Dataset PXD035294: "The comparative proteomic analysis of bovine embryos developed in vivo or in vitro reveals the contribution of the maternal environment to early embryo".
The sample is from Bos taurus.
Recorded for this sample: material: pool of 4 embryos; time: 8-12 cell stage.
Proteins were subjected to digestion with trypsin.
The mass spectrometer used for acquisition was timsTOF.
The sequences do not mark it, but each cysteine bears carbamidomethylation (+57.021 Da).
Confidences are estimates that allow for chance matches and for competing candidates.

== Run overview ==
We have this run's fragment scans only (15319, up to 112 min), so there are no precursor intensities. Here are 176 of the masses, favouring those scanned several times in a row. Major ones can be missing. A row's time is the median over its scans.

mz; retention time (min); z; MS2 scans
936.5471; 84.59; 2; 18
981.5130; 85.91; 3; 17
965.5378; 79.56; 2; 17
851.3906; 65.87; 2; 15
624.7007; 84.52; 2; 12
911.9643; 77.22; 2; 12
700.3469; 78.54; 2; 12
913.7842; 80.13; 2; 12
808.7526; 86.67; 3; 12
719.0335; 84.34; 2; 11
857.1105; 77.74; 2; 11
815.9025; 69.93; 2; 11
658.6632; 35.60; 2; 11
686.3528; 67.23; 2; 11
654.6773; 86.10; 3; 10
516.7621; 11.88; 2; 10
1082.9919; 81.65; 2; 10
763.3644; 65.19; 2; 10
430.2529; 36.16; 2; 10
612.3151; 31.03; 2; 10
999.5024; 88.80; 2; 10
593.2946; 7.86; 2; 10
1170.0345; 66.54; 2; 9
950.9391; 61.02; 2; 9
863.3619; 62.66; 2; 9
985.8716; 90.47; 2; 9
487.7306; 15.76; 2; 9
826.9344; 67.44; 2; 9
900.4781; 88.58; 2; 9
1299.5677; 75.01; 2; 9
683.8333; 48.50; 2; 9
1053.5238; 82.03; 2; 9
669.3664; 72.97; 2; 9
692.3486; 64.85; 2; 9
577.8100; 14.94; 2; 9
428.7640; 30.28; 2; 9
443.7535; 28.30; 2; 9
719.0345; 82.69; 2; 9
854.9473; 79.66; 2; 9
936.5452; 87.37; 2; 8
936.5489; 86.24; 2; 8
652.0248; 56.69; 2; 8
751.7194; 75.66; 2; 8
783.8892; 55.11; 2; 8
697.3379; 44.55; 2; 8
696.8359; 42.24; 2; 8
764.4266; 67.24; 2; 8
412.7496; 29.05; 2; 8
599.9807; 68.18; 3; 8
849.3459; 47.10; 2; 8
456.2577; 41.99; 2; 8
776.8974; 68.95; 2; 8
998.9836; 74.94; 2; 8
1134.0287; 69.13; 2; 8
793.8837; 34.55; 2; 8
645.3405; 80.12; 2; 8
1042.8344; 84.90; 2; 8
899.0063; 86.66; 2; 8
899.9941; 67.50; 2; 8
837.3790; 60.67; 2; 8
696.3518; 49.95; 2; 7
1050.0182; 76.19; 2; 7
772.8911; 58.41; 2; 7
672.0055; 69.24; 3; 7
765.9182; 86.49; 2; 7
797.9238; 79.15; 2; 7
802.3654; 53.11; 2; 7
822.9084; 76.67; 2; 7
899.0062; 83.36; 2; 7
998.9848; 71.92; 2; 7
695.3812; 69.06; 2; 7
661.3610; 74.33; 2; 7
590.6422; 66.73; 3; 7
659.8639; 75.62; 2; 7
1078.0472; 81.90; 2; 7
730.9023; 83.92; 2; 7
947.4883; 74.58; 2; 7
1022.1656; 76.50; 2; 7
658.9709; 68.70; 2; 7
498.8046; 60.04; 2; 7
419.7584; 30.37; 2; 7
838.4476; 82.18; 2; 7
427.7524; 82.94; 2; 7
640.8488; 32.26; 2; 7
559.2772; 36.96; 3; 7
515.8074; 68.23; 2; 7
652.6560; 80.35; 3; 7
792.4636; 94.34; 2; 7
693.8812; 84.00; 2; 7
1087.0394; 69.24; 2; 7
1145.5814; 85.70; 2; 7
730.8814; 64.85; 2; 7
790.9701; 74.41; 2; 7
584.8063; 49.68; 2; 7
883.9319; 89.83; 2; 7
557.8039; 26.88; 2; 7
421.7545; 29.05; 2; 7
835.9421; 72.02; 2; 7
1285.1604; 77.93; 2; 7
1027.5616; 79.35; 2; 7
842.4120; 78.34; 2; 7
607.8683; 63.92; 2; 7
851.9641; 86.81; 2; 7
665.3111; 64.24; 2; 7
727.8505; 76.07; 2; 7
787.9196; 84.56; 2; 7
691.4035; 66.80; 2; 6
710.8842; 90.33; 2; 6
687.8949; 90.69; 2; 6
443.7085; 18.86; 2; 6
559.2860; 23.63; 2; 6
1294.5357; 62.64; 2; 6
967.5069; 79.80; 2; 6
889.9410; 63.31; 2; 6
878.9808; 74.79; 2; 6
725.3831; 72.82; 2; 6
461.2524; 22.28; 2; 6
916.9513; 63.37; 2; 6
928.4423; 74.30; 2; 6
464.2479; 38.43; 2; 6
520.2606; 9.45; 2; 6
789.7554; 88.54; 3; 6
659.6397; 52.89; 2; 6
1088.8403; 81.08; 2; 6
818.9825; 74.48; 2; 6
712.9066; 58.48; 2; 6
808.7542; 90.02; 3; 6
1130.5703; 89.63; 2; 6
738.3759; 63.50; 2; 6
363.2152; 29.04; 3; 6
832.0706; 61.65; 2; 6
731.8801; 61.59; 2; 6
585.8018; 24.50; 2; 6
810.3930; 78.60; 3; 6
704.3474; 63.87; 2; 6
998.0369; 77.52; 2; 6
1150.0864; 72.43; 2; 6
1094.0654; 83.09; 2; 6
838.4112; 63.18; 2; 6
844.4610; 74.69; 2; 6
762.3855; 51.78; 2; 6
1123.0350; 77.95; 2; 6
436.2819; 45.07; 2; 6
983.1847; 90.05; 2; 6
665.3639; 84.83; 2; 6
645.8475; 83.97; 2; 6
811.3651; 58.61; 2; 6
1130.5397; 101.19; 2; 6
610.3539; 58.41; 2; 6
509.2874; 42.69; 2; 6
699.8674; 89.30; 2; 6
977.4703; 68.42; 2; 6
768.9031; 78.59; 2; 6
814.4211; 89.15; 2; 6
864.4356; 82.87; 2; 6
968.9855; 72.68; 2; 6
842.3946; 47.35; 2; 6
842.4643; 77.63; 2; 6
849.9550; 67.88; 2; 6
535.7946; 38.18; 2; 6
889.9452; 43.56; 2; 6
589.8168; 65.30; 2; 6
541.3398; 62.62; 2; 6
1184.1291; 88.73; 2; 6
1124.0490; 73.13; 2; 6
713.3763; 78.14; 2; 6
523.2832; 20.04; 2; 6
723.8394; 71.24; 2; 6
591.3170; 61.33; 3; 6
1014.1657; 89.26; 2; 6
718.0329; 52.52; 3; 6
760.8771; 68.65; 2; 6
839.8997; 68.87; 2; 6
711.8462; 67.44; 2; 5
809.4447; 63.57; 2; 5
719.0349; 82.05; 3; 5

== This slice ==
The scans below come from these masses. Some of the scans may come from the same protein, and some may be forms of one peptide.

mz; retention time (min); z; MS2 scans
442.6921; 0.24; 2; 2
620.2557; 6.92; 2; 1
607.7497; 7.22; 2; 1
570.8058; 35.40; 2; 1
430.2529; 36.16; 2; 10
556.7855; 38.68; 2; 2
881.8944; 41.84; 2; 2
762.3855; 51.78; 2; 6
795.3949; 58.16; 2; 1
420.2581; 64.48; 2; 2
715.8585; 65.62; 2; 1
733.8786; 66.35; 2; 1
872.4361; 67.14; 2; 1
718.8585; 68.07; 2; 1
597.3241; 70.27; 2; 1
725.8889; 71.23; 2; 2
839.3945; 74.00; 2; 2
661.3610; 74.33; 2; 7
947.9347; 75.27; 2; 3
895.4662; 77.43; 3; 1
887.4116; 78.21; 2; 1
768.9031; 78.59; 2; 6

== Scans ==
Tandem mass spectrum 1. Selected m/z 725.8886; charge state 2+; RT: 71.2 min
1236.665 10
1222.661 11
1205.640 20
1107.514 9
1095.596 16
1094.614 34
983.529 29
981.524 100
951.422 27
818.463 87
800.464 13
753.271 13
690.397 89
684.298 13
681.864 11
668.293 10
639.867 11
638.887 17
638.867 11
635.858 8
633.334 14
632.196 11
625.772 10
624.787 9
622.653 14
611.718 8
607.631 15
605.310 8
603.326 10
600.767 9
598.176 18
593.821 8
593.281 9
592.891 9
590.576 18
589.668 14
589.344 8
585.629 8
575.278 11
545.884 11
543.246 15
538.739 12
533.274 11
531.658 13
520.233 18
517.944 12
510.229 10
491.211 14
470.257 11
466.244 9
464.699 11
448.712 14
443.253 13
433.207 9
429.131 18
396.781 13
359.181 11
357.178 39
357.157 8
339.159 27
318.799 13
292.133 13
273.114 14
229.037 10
Fragment annotation: 981.52 is y8, 690.40 is y6, 818.46 is y7, 357.18 is b3, 1094.61 is y9, 1205.64 is y10-NH3, 633.33 is b5, 443.25 is int SLEL, 800.46 is y7-H2O, 533.27 is int QLYQ, 470.26 is b4, 1222.66 is y10, 603.33 is y10-NH3^2, 589.34 is y5
Call: DLQLYQTSLELK
P(correct): 99%
Source protein: Nuclear pore complex protein Nup98-Nup96 (NUP98, E1BCV4)

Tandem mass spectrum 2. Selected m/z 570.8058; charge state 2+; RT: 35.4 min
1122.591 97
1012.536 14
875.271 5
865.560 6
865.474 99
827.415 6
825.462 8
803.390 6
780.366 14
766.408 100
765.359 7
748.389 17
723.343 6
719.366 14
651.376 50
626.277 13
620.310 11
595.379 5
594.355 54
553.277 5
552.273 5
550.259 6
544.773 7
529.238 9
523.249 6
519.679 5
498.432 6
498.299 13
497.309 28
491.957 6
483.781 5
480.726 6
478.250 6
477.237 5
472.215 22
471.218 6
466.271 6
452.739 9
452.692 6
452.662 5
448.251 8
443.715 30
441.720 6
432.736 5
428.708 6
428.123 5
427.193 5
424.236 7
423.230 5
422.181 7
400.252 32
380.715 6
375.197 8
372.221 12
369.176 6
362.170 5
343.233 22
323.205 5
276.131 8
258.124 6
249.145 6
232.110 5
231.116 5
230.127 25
Fragment annotation: 766.41 is y8, 865.47 is y9, 594.36 is y6, 651.38 is y7, 400.25 is y4, 497.31 is y5, 472.22 is b4-H2O, 343.23 is y3, 748.39 is y8-H2O, 780.37 is b8-H2O, 1012.54 is y10, 626.28 is b6-H2O, 529.24 is b5-H2O, 448.25 is int PPGPV, 375.20 is b3, 276.13 is b2, 424.24 is y9-H2O^2, 258.12 is b2-H2O, 369.18 is int VDGP, 723.34 is b7-H2O, 362.17 is int FVD
Call: QFVDGPPGPVK
P(correct): 99%
Source protein: Rac GTPase-activating protein 1 (RACGAP1, E1BJP2)

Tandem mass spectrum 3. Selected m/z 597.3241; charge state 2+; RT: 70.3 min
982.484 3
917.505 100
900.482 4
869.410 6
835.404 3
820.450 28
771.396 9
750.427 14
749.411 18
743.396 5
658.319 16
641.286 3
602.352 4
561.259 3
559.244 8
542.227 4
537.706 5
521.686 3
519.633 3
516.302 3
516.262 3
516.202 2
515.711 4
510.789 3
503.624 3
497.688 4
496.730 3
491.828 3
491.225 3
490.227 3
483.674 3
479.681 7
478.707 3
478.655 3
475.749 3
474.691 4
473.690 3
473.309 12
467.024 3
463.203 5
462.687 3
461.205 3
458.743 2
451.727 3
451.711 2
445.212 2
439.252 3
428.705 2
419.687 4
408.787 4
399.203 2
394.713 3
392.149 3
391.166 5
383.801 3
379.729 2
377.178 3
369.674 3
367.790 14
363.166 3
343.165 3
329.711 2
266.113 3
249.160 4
Fragment annotation: 917.51 is y8, 820.45 is y7, 749.41 is y6, 658.32 is int PAFENV, 473.31 is y4, 249.16 is a2, 602.35 is y5, 900.48 is y8-NH3, 835.40 is b7, 490.23 is int FENV
Call: YLPAFENVLK
P(correct): 90%
Source protein: Glutathione S-transferase A1 (GSTA1, Q28035)

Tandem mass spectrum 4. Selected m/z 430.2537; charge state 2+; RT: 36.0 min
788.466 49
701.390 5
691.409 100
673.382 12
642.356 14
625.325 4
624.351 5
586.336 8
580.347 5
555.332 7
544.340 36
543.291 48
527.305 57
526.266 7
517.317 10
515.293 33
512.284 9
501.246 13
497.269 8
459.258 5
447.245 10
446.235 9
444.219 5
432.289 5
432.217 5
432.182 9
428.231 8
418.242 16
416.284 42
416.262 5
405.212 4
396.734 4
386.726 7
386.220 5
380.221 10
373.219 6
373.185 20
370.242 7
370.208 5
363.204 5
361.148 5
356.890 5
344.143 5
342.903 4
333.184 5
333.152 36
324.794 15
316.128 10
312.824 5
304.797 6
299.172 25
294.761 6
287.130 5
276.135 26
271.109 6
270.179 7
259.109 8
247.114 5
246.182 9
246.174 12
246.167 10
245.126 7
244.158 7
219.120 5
Fragment annotation: 691.41 is y6, 527.31 is y5-NH3, 788.47 is y7, 543.29 is int PFQGL, 416.28 is y4, 544.34 is y5, 333.15 is int FQG, 299.17 is int QGL, 373.19 is int PFQ, 642.36 is int PFQGLV, 501.25 is b5, 246.18 is y2, 446.24 is int FQGL, 270.18 is int GLV, 386.22 is y7-NH3^2, 444.22 is b4
Call: APFQGLVK
P(correct): 99%
Source protein: Zona pellucida sperm-binding protein 2 (ZP2, Q9BH10)

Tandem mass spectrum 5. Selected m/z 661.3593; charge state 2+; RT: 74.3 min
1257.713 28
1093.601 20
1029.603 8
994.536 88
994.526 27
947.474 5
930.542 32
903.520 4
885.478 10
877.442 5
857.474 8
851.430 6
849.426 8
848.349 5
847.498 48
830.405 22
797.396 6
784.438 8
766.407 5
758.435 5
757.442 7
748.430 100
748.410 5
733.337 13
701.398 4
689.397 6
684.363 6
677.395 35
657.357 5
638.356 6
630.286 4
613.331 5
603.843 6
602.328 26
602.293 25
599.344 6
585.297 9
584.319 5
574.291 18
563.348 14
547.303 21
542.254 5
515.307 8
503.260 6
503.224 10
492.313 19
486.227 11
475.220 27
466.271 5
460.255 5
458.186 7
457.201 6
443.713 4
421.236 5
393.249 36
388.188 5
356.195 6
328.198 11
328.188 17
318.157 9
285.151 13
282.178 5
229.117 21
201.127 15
Fragment annotation: 748.43 is y7, 994.54 is y9, 847.50 is y8, 393.25 is y3, 677.40 is y6, 930.54 is y9-CH4SO, 475.22 is b4, 830.41 is b8, 229.12 is b2, 547.30 is y10^2, 1093.60 is y10, 492.31 is y4, 574.29 is b5, 328.19 is b3, 563.35 is y5, 1029.60 is y10-CH4SO, 515.31 is y10-CH4SO^2, 603.84 is y11^2, 766.41 is b8-CH4SO
Call: DIVM(ox)VANAVFVK
P(correct): 99%
Source protein: Glia-derived nexin (SERPINE2, A0AAA9S3N0)

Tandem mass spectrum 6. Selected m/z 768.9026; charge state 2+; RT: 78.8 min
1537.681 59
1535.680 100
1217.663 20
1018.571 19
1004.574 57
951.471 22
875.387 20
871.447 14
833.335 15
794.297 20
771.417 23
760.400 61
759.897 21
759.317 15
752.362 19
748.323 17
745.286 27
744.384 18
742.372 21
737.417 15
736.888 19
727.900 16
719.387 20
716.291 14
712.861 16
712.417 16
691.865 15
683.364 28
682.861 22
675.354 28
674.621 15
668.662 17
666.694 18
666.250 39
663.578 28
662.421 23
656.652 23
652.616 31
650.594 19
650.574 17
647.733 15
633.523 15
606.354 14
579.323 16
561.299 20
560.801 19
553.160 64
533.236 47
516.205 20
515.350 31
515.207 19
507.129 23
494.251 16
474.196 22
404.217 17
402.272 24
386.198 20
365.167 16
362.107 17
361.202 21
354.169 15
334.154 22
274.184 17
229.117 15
Fragment annotation: 760.40 is parent-NH3^2, 1004.57 is y9, 533.24 is b5, 515.35 is y5, 683.36 is y12^2+i, 745.29 is b7-NH3, 402.27 is y4, 662.42 is y6, 682.86 is y12^2, 759.90 is parent-H2O^2, 875.39 is b8, 516.21 is b5-NH3
Call: TAM(ox)NVNDLFLAIAK
P(correct): 90%
Source protein: RAB5B, member RAS oncogene family (RAB5B, F1MNI4)

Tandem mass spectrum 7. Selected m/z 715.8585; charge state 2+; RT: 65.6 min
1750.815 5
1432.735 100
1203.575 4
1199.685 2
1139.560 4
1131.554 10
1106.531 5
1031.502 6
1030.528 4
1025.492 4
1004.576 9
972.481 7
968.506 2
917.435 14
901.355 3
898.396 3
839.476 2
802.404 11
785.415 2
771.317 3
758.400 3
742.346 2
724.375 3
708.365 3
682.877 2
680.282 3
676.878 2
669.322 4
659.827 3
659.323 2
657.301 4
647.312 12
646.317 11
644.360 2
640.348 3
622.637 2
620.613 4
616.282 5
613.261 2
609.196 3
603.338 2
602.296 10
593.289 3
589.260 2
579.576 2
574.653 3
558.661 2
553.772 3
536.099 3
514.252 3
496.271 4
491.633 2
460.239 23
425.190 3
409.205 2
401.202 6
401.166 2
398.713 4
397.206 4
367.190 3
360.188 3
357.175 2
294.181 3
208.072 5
Fragment annotation: 460.24 is y4, 917.44 is y8, 802.40 is y7, 646.32 is y5, 1131.55 is y10, 401.20 is b4, 496.27 is b5-H2O, 1030.53 is y9, 785.42 is b8
Call: AEVTLDGVWPTDK
P(correct): 99%
Source protein: Nuclear pore complex protein Nup98-Nup96 (NUP98, E1BCV4)

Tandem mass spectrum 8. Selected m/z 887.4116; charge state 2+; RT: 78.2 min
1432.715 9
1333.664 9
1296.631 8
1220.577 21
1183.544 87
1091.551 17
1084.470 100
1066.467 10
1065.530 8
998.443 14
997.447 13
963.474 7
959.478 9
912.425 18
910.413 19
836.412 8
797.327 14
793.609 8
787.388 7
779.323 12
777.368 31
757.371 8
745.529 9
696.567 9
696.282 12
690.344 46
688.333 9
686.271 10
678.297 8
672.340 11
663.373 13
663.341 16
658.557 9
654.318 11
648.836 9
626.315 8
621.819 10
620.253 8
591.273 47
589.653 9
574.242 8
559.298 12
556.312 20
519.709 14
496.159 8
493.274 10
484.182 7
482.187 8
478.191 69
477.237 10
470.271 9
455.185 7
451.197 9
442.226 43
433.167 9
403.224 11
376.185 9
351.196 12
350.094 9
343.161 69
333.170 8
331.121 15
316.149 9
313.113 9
Fragment annotation: 1084.47 is y10, 1183.54 is y11, 478.19 is b4, 591.27 is b5, 690.34 is b6, 777.37 is b7, 910.41 is y8, 331.12 is b3, 797.33 is y7, 998.44 is y9+i, 997.45 is y9, 696.28 is y6, 779.32 is y7-H2O, 351.20 is y3, 672.34 is b6-H2O, 1066.47 is y10-H2O, 959.48 is b9-H2O, 313.11 is b3-H2O, 1296.63 is y12, 574.24 is b5-NH3
Call: DSQFLVSSLTDDDFGK
P(correct): 99%
Source protein: Nuclear transcription factor, X-box binding like 1 (NFXL1, F1MPV5)

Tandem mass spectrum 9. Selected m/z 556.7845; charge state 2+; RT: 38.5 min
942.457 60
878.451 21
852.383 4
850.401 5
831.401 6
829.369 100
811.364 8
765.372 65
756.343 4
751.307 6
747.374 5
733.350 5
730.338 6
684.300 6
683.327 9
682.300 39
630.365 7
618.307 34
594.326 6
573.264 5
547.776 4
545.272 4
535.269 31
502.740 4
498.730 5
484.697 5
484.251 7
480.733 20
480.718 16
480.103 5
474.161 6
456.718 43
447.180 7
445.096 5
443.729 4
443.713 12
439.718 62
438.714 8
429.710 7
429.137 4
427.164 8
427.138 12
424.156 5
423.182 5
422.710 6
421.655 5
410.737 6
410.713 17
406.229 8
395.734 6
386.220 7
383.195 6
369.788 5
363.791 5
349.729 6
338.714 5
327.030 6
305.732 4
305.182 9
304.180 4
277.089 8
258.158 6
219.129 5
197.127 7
Fragment annotation: 829.37 is y7, 765.37 is y7-CH4SO, 942.46 is y8, 682.30 is y6, 618.31 is y6-CH4SO, 535.27 is y5, 305.18 is y3, 811.36 is y7-H2O, 406.23 is y4, 547.78 is parent-H2O^2
Call: GLIFM(ox)ETSAK
P(correct): 98%
Source protein: RAB2A, member RAS oncogene family (RAB2A, A0A3Q1MHX8)

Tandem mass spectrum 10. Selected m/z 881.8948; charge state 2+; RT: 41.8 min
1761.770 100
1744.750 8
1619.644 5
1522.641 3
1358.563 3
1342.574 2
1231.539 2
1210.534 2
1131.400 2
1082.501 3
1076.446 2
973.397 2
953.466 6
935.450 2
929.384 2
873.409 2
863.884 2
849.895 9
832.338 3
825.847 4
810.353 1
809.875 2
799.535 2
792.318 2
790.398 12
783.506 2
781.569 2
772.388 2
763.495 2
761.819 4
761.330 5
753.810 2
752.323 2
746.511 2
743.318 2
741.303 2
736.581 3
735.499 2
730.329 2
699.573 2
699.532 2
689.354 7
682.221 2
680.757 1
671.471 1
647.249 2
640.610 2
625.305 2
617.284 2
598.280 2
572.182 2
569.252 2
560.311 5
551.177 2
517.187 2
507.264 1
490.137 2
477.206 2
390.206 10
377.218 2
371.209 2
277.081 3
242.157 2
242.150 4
Fragment annotation: 790.40 is y7, 390.21 is y3, 849.90 is parent-CH4SO^2, 689.35 is y6, 953.47 is y8, 560.31 is y5, 761.33 is y12^2, 242.15 is b2, 1082.50 is y9, 1358.56 is y11, 772.39 is y7-H2O, 752.32 is y12-H2O^2, 617.28 is b5-CH4SO, 935.45 is y8-H2O, 973.40 is b7, 377.22 is a3, 792.32 is b6-H2O
Call: IQYEM(ox)EYTEGISQR
P(correct): 99%
Source protein: Mitochondrial fission factor (MFF, Q3ZCD8)

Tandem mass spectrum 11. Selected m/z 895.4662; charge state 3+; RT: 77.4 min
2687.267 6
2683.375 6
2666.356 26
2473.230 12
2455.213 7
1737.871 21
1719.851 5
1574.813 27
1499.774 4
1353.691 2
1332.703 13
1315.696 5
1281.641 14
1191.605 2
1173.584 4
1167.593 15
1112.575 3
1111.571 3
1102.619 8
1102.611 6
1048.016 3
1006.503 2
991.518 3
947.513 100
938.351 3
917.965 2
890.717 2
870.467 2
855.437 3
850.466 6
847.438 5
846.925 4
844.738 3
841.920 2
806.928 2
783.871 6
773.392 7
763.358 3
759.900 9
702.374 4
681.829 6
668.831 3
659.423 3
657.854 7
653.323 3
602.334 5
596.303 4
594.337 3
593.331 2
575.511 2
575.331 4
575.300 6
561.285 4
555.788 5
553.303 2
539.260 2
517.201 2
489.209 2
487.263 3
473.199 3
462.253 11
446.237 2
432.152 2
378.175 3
Fragment annotation: 947.51 is y8, 1574.81 is b15, 1737.87 is b16, 1167.59 is y10, 1281.64 is y11, 1332.70 is b12, 462.25 is y4, 1102.62 is b10, 657.85 is b12-H2O^2, 2455.21 is y22-NH3, 575.30 is y10-H2O^2, 850.47 is y7, 555.79 is y9^2, 1315.70 is b12-NH3, 602.33 is b11^2, 1719.85 is b16-H2O, 575.33 is y5, 702.37 is b13^2, 1499.77 is b14-H2O, 659.42 is b6, 991.52 is b18^2, 917.97 is b17^2, 593.33 is b11-H2O^2
Call: LVPVHLESQVTEANGYPFQLTVDK
P(correct): 99%
Source protein: 1-aminocyclopropane-1-carboxylate synthase homolog (inactive) like (ACCSL, A0AAA9T1J8)

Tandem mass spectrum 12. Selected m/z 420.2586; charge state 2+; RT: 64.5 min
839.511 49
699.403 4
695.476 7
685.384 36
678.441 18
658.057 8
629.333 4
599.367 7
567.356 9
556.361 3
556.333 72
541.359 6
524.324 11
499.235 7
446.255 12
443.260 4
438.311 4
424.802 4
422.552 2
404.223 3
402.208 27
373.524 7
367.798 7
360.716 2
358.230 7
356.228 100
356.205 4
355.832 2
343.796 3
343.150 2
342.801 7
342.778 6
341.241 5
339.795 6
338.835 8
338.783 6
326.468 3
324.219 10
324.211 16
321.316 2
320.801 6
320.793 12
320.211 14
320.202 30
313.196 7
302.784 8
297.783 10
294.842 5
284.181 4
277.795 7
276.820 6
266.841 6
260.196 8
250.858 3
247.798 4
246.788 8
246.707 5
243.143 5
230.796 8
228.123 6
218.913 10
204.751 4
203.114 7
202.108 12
Fragment annotation: 356.23 is b3, 839.51 is parent, 260.20 is y2, 243.14 is b2, 443.26 is b4
Call: NKLSHIK
P(correct): 80%
Source protein: MARVEL domain containing 2 (MARVELD2, A0AAA9SQK2), if the peptide is right

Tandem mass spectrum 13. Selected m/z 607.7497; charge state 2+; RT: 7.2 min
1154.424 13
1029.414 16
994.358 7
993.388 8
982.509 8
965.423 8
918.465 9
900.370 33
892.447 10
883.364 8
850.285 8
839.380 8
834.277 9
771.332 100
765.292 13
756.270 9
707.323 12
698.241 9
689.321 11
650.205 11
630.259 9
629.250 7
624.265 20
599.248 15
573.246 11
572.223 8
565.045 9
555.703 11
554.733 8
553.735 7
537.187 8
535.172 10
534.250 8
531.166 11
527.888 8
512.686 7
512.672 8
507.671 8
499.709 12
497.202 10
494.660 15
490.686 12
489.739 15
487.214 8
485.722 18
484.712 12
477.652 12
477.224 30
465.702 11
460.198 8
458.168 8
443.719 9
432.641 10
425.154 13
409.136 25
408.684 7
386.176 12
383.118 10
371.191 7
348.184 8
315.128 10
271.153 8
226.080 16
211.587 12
Fragment annotation: 771.33 is y6, 900.37 is y7, 477.22 is y4, 624.27 is y5, 1029.41 is y8, 599.25 is parent-NH3^2, 386.18 is y6^2, 315.13 is b3, 348.18 is y3, 572.22 is y9^2, 460.20 is y4-NH3, 883.36 is y7-NH3, 850.29 is b7-NH3
Call: ANEEFM(ox)ESNK
P(correct): 99%
Source protein: ferroxidase (CP, A0A3Q1NJB1)

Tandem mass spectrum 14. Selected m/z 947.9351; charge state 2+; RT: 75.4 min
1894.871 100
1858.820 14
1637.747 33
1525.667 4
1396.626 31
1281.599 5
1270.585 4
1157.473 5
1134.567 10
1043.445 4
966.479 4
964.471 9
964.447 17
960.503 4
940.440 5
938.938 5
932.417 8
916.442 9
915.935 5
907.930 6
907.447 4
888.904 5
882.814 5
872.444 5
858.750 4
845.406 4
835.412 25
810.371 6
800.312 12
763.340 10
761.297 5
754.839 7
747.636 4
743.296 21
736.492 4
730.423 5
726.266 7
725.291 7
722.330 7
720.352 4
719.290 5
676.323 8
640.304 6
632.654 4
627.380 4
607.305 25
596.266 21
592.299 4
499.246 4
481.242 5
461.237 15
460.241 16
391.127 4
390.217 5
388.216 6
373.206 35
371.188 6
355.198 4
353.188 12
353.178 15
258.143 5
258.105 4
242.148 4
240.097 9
Fragment annotation: 1894.87 is parent, 373.21 is y3, 1637.75 is y14, 1396.63 is y12, 607.31 is y5, 835.41 is y7, 743.30 is b6-H2O, 596.27 is b5-H2O, 460.24 is y4, 353.18 is b3-H2O, 800.31 is b7-H2O, 1134.57 is y10, 964.47 is y8, 916.44 is parent-CH4SO^2+i, 240.10 is b2-H2O, 810.37 is y14-H2O^2, 371.19 is b3, 761.30 is b6, 915.94 is parent-CH4SO^2, 1281.60 is y11, 481.24 is b4-H2O, 938.94 is parent-H2O^2, 1157.47 is b10-H2O, 258.14 is y2-H2O, 242.15 is int QL, 258.11 is b2, 1043.45 is b9-NH3, 355.20 is y3-H2O, 1270.59 is b11-H2O, 391.13 is int QDM(ox), 499.25 is b4
Call: EQLQDM(ox)GLEDLFSPEK
P(correct): 99%
Source protein: Antithrombin-III (SERPINC1, P41361)

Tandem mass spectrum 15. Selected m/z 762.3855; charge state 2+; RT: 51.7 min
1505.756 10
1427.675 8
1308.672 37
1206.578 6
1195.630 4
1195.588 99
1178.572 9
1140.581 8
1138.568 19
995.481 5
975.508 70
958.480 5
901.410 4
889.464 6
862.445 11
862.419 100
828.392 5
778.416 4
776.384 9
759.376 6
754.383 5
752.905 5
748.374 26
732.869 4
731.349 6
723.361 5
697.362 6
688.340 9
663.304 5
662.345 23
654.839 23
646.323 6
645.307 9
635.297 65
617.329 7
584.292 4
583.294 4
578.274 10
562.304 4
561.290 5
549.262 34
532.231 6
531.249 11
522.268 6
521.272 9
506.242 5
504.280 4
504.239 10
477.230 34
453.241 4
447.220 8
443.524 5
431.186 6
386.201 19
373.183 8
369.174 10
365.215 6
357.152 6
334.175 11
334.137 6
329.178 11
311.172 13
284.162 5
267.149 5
Fragment annotation: 862.42 is y8, 1195.59 is y11, 975.51 is y9, 635.30 is y6, 1308.67 is y12, 477.23 is y4, 549.26 is b5, 748.37 is y7, 654.84 is y12^2, 662.35 is b6, 386.20 is b4, 1138.57 is y10, 311.17 is b3-H2O, 531.25 is b5-H2O, 329.18 is b3, 334.18 is int LGY, 578.27 is y5, 369.17 is b4-NH3, 521.27 is a5, 1178.57 is y11-NH3, 776.38 is b7, 646.32 is y12-NH3^2, 532.23 is b5-NH3, 731.35 is y7-NH3, 889.46 is b8, 958.48 is y9-NH3, 504.28 is int YINL
Call: NTLGYINLGTSENK
P(correct): 99%
Source protein: 1-aminocyclopropane-1-carboxylate synthase homolog (inactive) like (ACCSL, A0AAA9T1J8)

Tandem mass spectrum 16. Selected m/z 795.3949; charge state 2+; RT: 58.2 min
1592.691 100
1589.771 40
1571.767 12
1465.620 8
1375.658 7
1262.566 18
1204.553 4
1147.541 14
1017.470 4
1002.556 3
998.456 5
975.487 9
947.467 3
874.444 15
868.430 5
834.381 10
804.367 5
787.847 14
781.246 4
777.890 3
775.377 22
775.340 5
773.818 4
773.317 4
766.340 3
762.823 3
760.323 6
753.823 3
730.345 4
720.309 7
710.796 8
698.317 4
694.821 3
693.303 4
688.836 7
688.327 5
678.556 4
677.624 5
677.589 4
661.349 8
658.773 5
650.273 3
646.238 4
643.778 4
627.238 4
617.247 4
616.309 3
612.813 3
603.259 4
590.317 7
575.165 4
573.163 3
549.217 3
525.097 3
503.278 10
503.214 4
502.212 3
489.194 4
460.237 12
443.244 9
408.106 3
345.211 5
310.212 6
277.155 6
Fragment annotation: 1589.77 is parent, 775.38 is y7, 1262.57 is y12, 874.44 is y8, 1147.54 is y11, 460.24 is y4, 975.49 is y9, 443.24 is b4, 1375.66 is y13, 310.21 is b3-H2O, 688.33 is y13^2, 1017.47 is b10, 730.35 is y14-NH3^2
Call: LTLDGDTVDSITPDK
P(correct): 99%
Source protein: Phospholipase DDHD1 (DDHD1, O46606)

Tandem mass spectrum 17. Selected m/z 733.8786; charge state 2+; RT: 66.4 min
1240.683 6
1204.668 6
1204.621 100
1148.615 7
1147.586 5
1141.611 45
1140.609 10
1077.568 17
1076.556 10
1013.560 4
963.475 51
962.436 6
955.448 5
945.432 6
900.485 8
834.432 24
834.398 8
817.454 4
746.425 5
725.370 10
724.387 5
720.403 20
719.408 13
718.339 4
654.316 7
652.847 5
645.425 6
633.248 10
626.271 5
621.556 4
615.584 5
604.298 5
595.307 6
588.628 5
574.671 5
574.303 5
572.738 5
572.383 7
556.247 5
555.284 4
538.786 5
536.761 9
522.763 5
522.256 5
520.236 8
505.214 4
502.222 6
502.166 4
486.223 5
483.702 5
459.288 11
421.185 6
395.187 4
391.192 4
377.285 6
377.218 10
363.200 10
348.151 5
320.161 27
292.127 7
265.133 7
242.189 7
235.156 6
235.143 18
Fragment annotation: 1204.62 is y11, 963.48 is y8, 320.16 is b3, 834.43 is y7, 235.14 is a2, 719.41 is y6, 459.29 is y4, 1076.56 is y9, 363.20 is a4, 725.37 is parent-NH3^2, 572.38 is y5, 574.30 is y10^2, 1147.59 is y10, 538.79 is y9^2, 391.19 is b4
Call: YVGALEDM(ox)LQALK
P(correct): 99%
Source protein: Vesicle transport protein USE1 (USE1, F6QDZ3)

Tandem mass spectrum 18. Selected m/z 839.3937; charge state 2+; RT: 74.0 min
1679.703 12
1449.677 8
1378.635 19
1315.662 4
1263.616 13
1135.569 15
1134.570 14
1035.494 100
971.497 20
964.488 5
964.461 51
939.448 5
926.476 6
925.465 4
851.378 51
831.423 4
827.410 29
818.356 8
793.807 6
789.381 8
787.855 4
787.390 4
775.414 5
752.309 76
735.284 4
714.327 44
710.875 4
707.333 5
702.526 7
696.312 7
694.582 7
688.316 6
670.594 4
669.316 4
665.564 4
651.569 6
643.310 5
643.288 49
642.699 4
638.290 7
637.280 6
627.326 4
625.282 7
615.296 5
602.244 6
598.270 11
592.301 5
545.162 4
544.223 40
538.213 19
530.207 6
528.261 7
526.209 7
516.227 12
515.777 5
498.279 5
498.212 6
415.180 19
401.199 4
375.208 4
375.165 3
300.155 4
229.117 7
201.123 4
Fragment annotation: 1035.49 is y9, 752.31 is y6, 851.38 is y7, 964.46 is y8, 643.29 is b6, 714.33 is b7, 544.22 is b5, 827.41 is b8, 971.50 is y9-CH4SO, 1378.64 is y12, 415.18 is b4, 538.21 is y4, 1135.57 is y10+i, 1134.57 is y10, 1263.62 is y11, 516.23 is a5, 1449.68 is y13, 696.31 is b7-H2O, 526.21 is b5-H2O, 229.12 is b2, 625.28 is b6-H2O, 926.48 is b9, 637.28 is y5, 688.32 is y6-CH4SO, 615.30 is a6, 300.16 is b3, 201.12 is a2, 735.28 is y6-NH3
Call: DLADEVALVDVM(ox)EDK
P(correct): 99%
Source protein: L-lactate dehydrogenase A chain (LDHA, P19858)

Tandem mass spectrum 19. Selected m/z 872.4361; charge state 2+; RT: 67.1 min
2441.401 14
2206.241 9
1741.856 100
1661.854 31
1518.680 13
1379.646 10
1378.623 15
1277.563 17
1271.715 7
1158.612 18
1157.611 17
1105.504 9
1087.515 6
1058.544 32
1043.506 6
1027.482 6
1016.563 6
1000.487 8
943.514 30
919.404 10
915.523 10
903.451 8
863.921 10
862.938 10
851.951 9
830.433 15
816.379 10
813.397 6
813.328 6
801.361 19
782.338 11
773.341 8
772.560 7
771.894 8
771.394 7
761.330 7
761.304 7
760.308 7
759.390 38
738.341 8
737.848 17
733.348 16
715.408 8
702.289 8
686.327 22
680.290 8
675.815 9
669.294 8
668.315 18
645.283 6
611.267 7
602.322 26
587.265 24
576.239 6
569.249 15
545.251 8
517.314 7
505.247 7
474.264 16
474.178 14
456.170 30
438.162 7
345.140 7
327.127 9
Fragment annotation: 759.39 is y6, 1058.54 is y9, 456.17 is b4-H2O, 943.51 is y8, 587.27 is b5, 686.33 is b6, 801.36 is b7, 668.32 is b6-H2O, 1158.61 is y10+i, 1157.61 is y10, 569.25 is b5-H2O, 830.43 is y7, 474.18 is b4, 863.92 is parent-NH3^2, 327.13 is b3-H2O, 345.14 is b3, 813.40 is y7-NH3
Call: EQSELVDLAENIQQK
P(correct): 99%
Source protein: Conserved oligomeric Golgi complex subunit 3 (COG3, E1BGA6)

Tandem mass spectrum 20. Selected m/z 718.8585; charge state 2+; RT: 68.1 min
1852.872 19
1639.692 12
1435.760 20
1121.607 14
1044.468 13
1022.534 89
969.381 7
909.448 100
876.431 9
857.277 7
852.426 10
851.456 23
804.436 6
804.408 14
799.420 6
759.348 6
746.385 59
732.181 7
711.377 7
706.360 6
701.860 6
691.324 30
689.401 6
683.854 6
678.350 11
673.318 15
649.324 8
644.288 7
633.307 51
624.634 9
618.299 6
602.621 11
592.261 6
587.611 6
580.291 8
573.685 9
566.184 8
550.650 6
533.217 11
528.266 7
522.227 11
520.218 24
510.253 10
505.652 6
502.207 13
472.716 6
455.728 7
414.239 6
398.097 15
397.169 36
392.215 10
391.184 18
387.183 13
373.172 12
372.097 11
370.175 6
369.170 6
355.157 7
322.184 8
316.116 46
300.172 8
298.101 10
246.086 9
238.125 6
Fragment annotation: 909.45 is y7, 1022.53 is y8, 746.39 is y6, 633.31 is y5, 316.12 is b3, 397.17 is b4-H2O, 691.32 is b6, 520.22 is y4, 391.18 is y3, 673.32 is b6-H2O, 1121.61 is y9, 804.41 is b7, 502.21 is y4-H2O, 373.17 is y3-H2O, 298.10 is b3-H2O, 510.25 is b5-H2O, 528.27 is b5
Call: EGEVLYIIEEDK
P(correct): 99%
Source protein: Formin-binding protein 1-like (FNBP1L, A0A3Q1MAC0)

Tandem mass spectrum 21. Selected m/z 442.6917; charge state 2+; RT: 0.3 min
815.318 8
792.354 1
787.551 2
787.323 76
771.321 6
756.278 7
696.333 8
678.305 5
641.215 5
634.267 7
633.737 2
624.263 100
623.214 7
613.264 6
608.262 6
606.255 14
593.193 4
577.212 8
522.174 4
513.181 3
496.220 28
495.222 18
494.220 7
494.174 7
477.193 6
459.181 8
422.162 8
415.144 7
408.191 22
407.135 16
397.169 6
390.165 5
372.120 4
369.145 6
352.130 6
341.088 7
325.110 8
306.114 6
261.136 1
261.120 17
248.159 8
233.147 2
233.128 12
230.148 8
Fragment annotation: 624.26 is y5, 787.32 is y6, 408.19 is y3, 495.22 is y4, 261.12 is b2, 606.26 is y5-H2O, 233.13 is a2, 459.18 is b4-H2O, 230.15 is y2-H2O, 248.16 is y2, 477.19 is b4, 390.17 is b3
Call: PYESCTK
P(correct): 99%
Source protein: Zona pellucida sperm-binding protein 2 (ZP2, Q9BH10)

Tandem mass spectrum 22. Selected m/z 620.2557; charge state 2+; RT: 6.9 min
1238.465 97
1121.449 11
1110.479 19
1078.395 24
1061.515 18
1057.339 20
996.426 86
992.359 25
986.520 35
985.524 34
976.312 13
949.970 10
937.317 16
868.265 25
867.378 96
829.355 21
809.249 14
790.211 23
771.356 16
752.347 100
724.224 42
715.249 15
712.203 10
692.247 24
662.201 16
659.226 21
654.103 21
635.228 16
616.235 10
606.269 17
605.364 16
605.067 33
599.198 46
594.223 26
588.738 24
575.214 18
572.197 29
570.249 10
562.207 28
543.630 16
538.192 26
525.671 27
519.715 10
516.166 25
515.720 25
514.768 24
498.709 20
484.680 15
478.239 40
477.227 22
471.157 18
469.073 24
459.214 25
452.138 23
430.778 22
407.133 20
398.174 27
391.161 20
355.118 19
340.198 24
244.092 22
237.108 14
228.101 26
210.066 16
Fragment annotation: 752.35 is y6, 867.38 is y7, 996.43 is y8, 459.21 is y4-H2O, 244.09 is b2, 477.23 is y4, 391.16 is int DFQ, 498.71 is y8^2, 1110.48 is y9, 355.12 is b3-H2O, 635.23 is b5
Call: ENEDFQESNK
P(correct): 99%
Source protein: ferroxidase (CP, A0A3Q1NJB1)

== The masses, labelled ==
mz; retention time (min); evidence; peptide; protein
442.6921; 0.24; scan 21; PYESCTK; ZP2
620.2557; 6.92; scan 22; ENEDFQESNK; ferroxidase (A0A3Q1NJB1)
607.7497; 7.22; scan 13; ANEEFM(ox)ESNK; ferroxidase (A0A3Q1NJB1)
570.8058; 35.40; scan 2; QFVDGPPGPVK; RACGAP1
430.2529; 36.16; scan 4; APFQGLVK; ZP2
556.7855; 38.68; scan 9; GLIFM(ox)ETSAK; RAB2A
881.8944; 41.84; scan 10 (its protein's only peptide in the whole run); IQYEM(ox)EYTEGISQR; MFF (rests on one peptide)
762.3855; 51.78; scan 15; NTLGYINLGTSENK; ACCSL
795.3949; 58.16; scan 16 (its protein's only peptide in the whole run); LTLDGDTVDSITPDK; DDHD1 (rests on one peptide)
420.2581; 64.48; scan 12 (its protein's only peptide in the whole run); NKLSHIK (uncertain); MARVELD2, if the peptide is right (rests on one peptide)
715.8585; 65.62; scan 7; AEVTLDGVWPTDK; NUP98
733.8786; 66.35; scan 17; YVGALEDM(ox)LQALK; USE1
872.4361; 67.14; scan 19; EQSELVDLAENIQQK; COG3
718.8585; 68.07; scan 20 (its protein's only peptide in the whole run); EGEVLYIIEEDK; FNBP1L (rests on one peptide)
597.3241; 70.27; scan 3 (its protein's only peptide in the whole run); YLPAFENVLK; GSTA1 (rests on one peptide)
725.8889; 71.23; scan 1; DLQLYQTSLELK; NUP98
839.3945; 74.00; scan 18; DLADEVALVDVM(ox)EDK; LDHA
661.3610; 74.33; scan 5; DIVM(ox)VANAVFVK; SERPINE2
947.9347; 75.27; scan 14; EQLQDM(ox)GLEDLFSPEK; SERPINC1
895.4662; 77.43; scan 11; LVPVHLESQVTEANGYPFQLTVDK; ACCSL
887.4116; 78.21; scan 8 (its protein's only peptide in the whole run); DSQFLVSSLTDDDFGK; NFXL1 (rests on one peptide)
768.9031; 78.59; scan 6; TAM(ox)NVNDLFLAIAK; RAB5B

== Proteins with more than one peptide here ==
- Scans 1 and 7: 2 peptides of Nuclear pore complex protein Nup98-Nup96 (NUP98, E1BCV4). These scans cover residues 801-813 and 1193-1204 of its 1799 residues.
- Scans 4 and 21: 2 peptides of Zona pellucida sperm-binding protein 2 (ZP2, Q9BH10). These scans cover residues 98-104 and 404-411 of its 713 residues.
- Scans 11 and 15: 2 peptides of 1-aminocyclopropane-1-carboxylate synthase homolog (inactive) like (ACCSL, A0AAA9T1J8). These scans cover residues 303-316 and 419-442 of its 723 residues.
- Scans 13 and 22: 2 peptides of ferroxidase (CP, A0A3Q1NJB1). These scans cover residues 605-614 and 943-952 of its 1060 residues.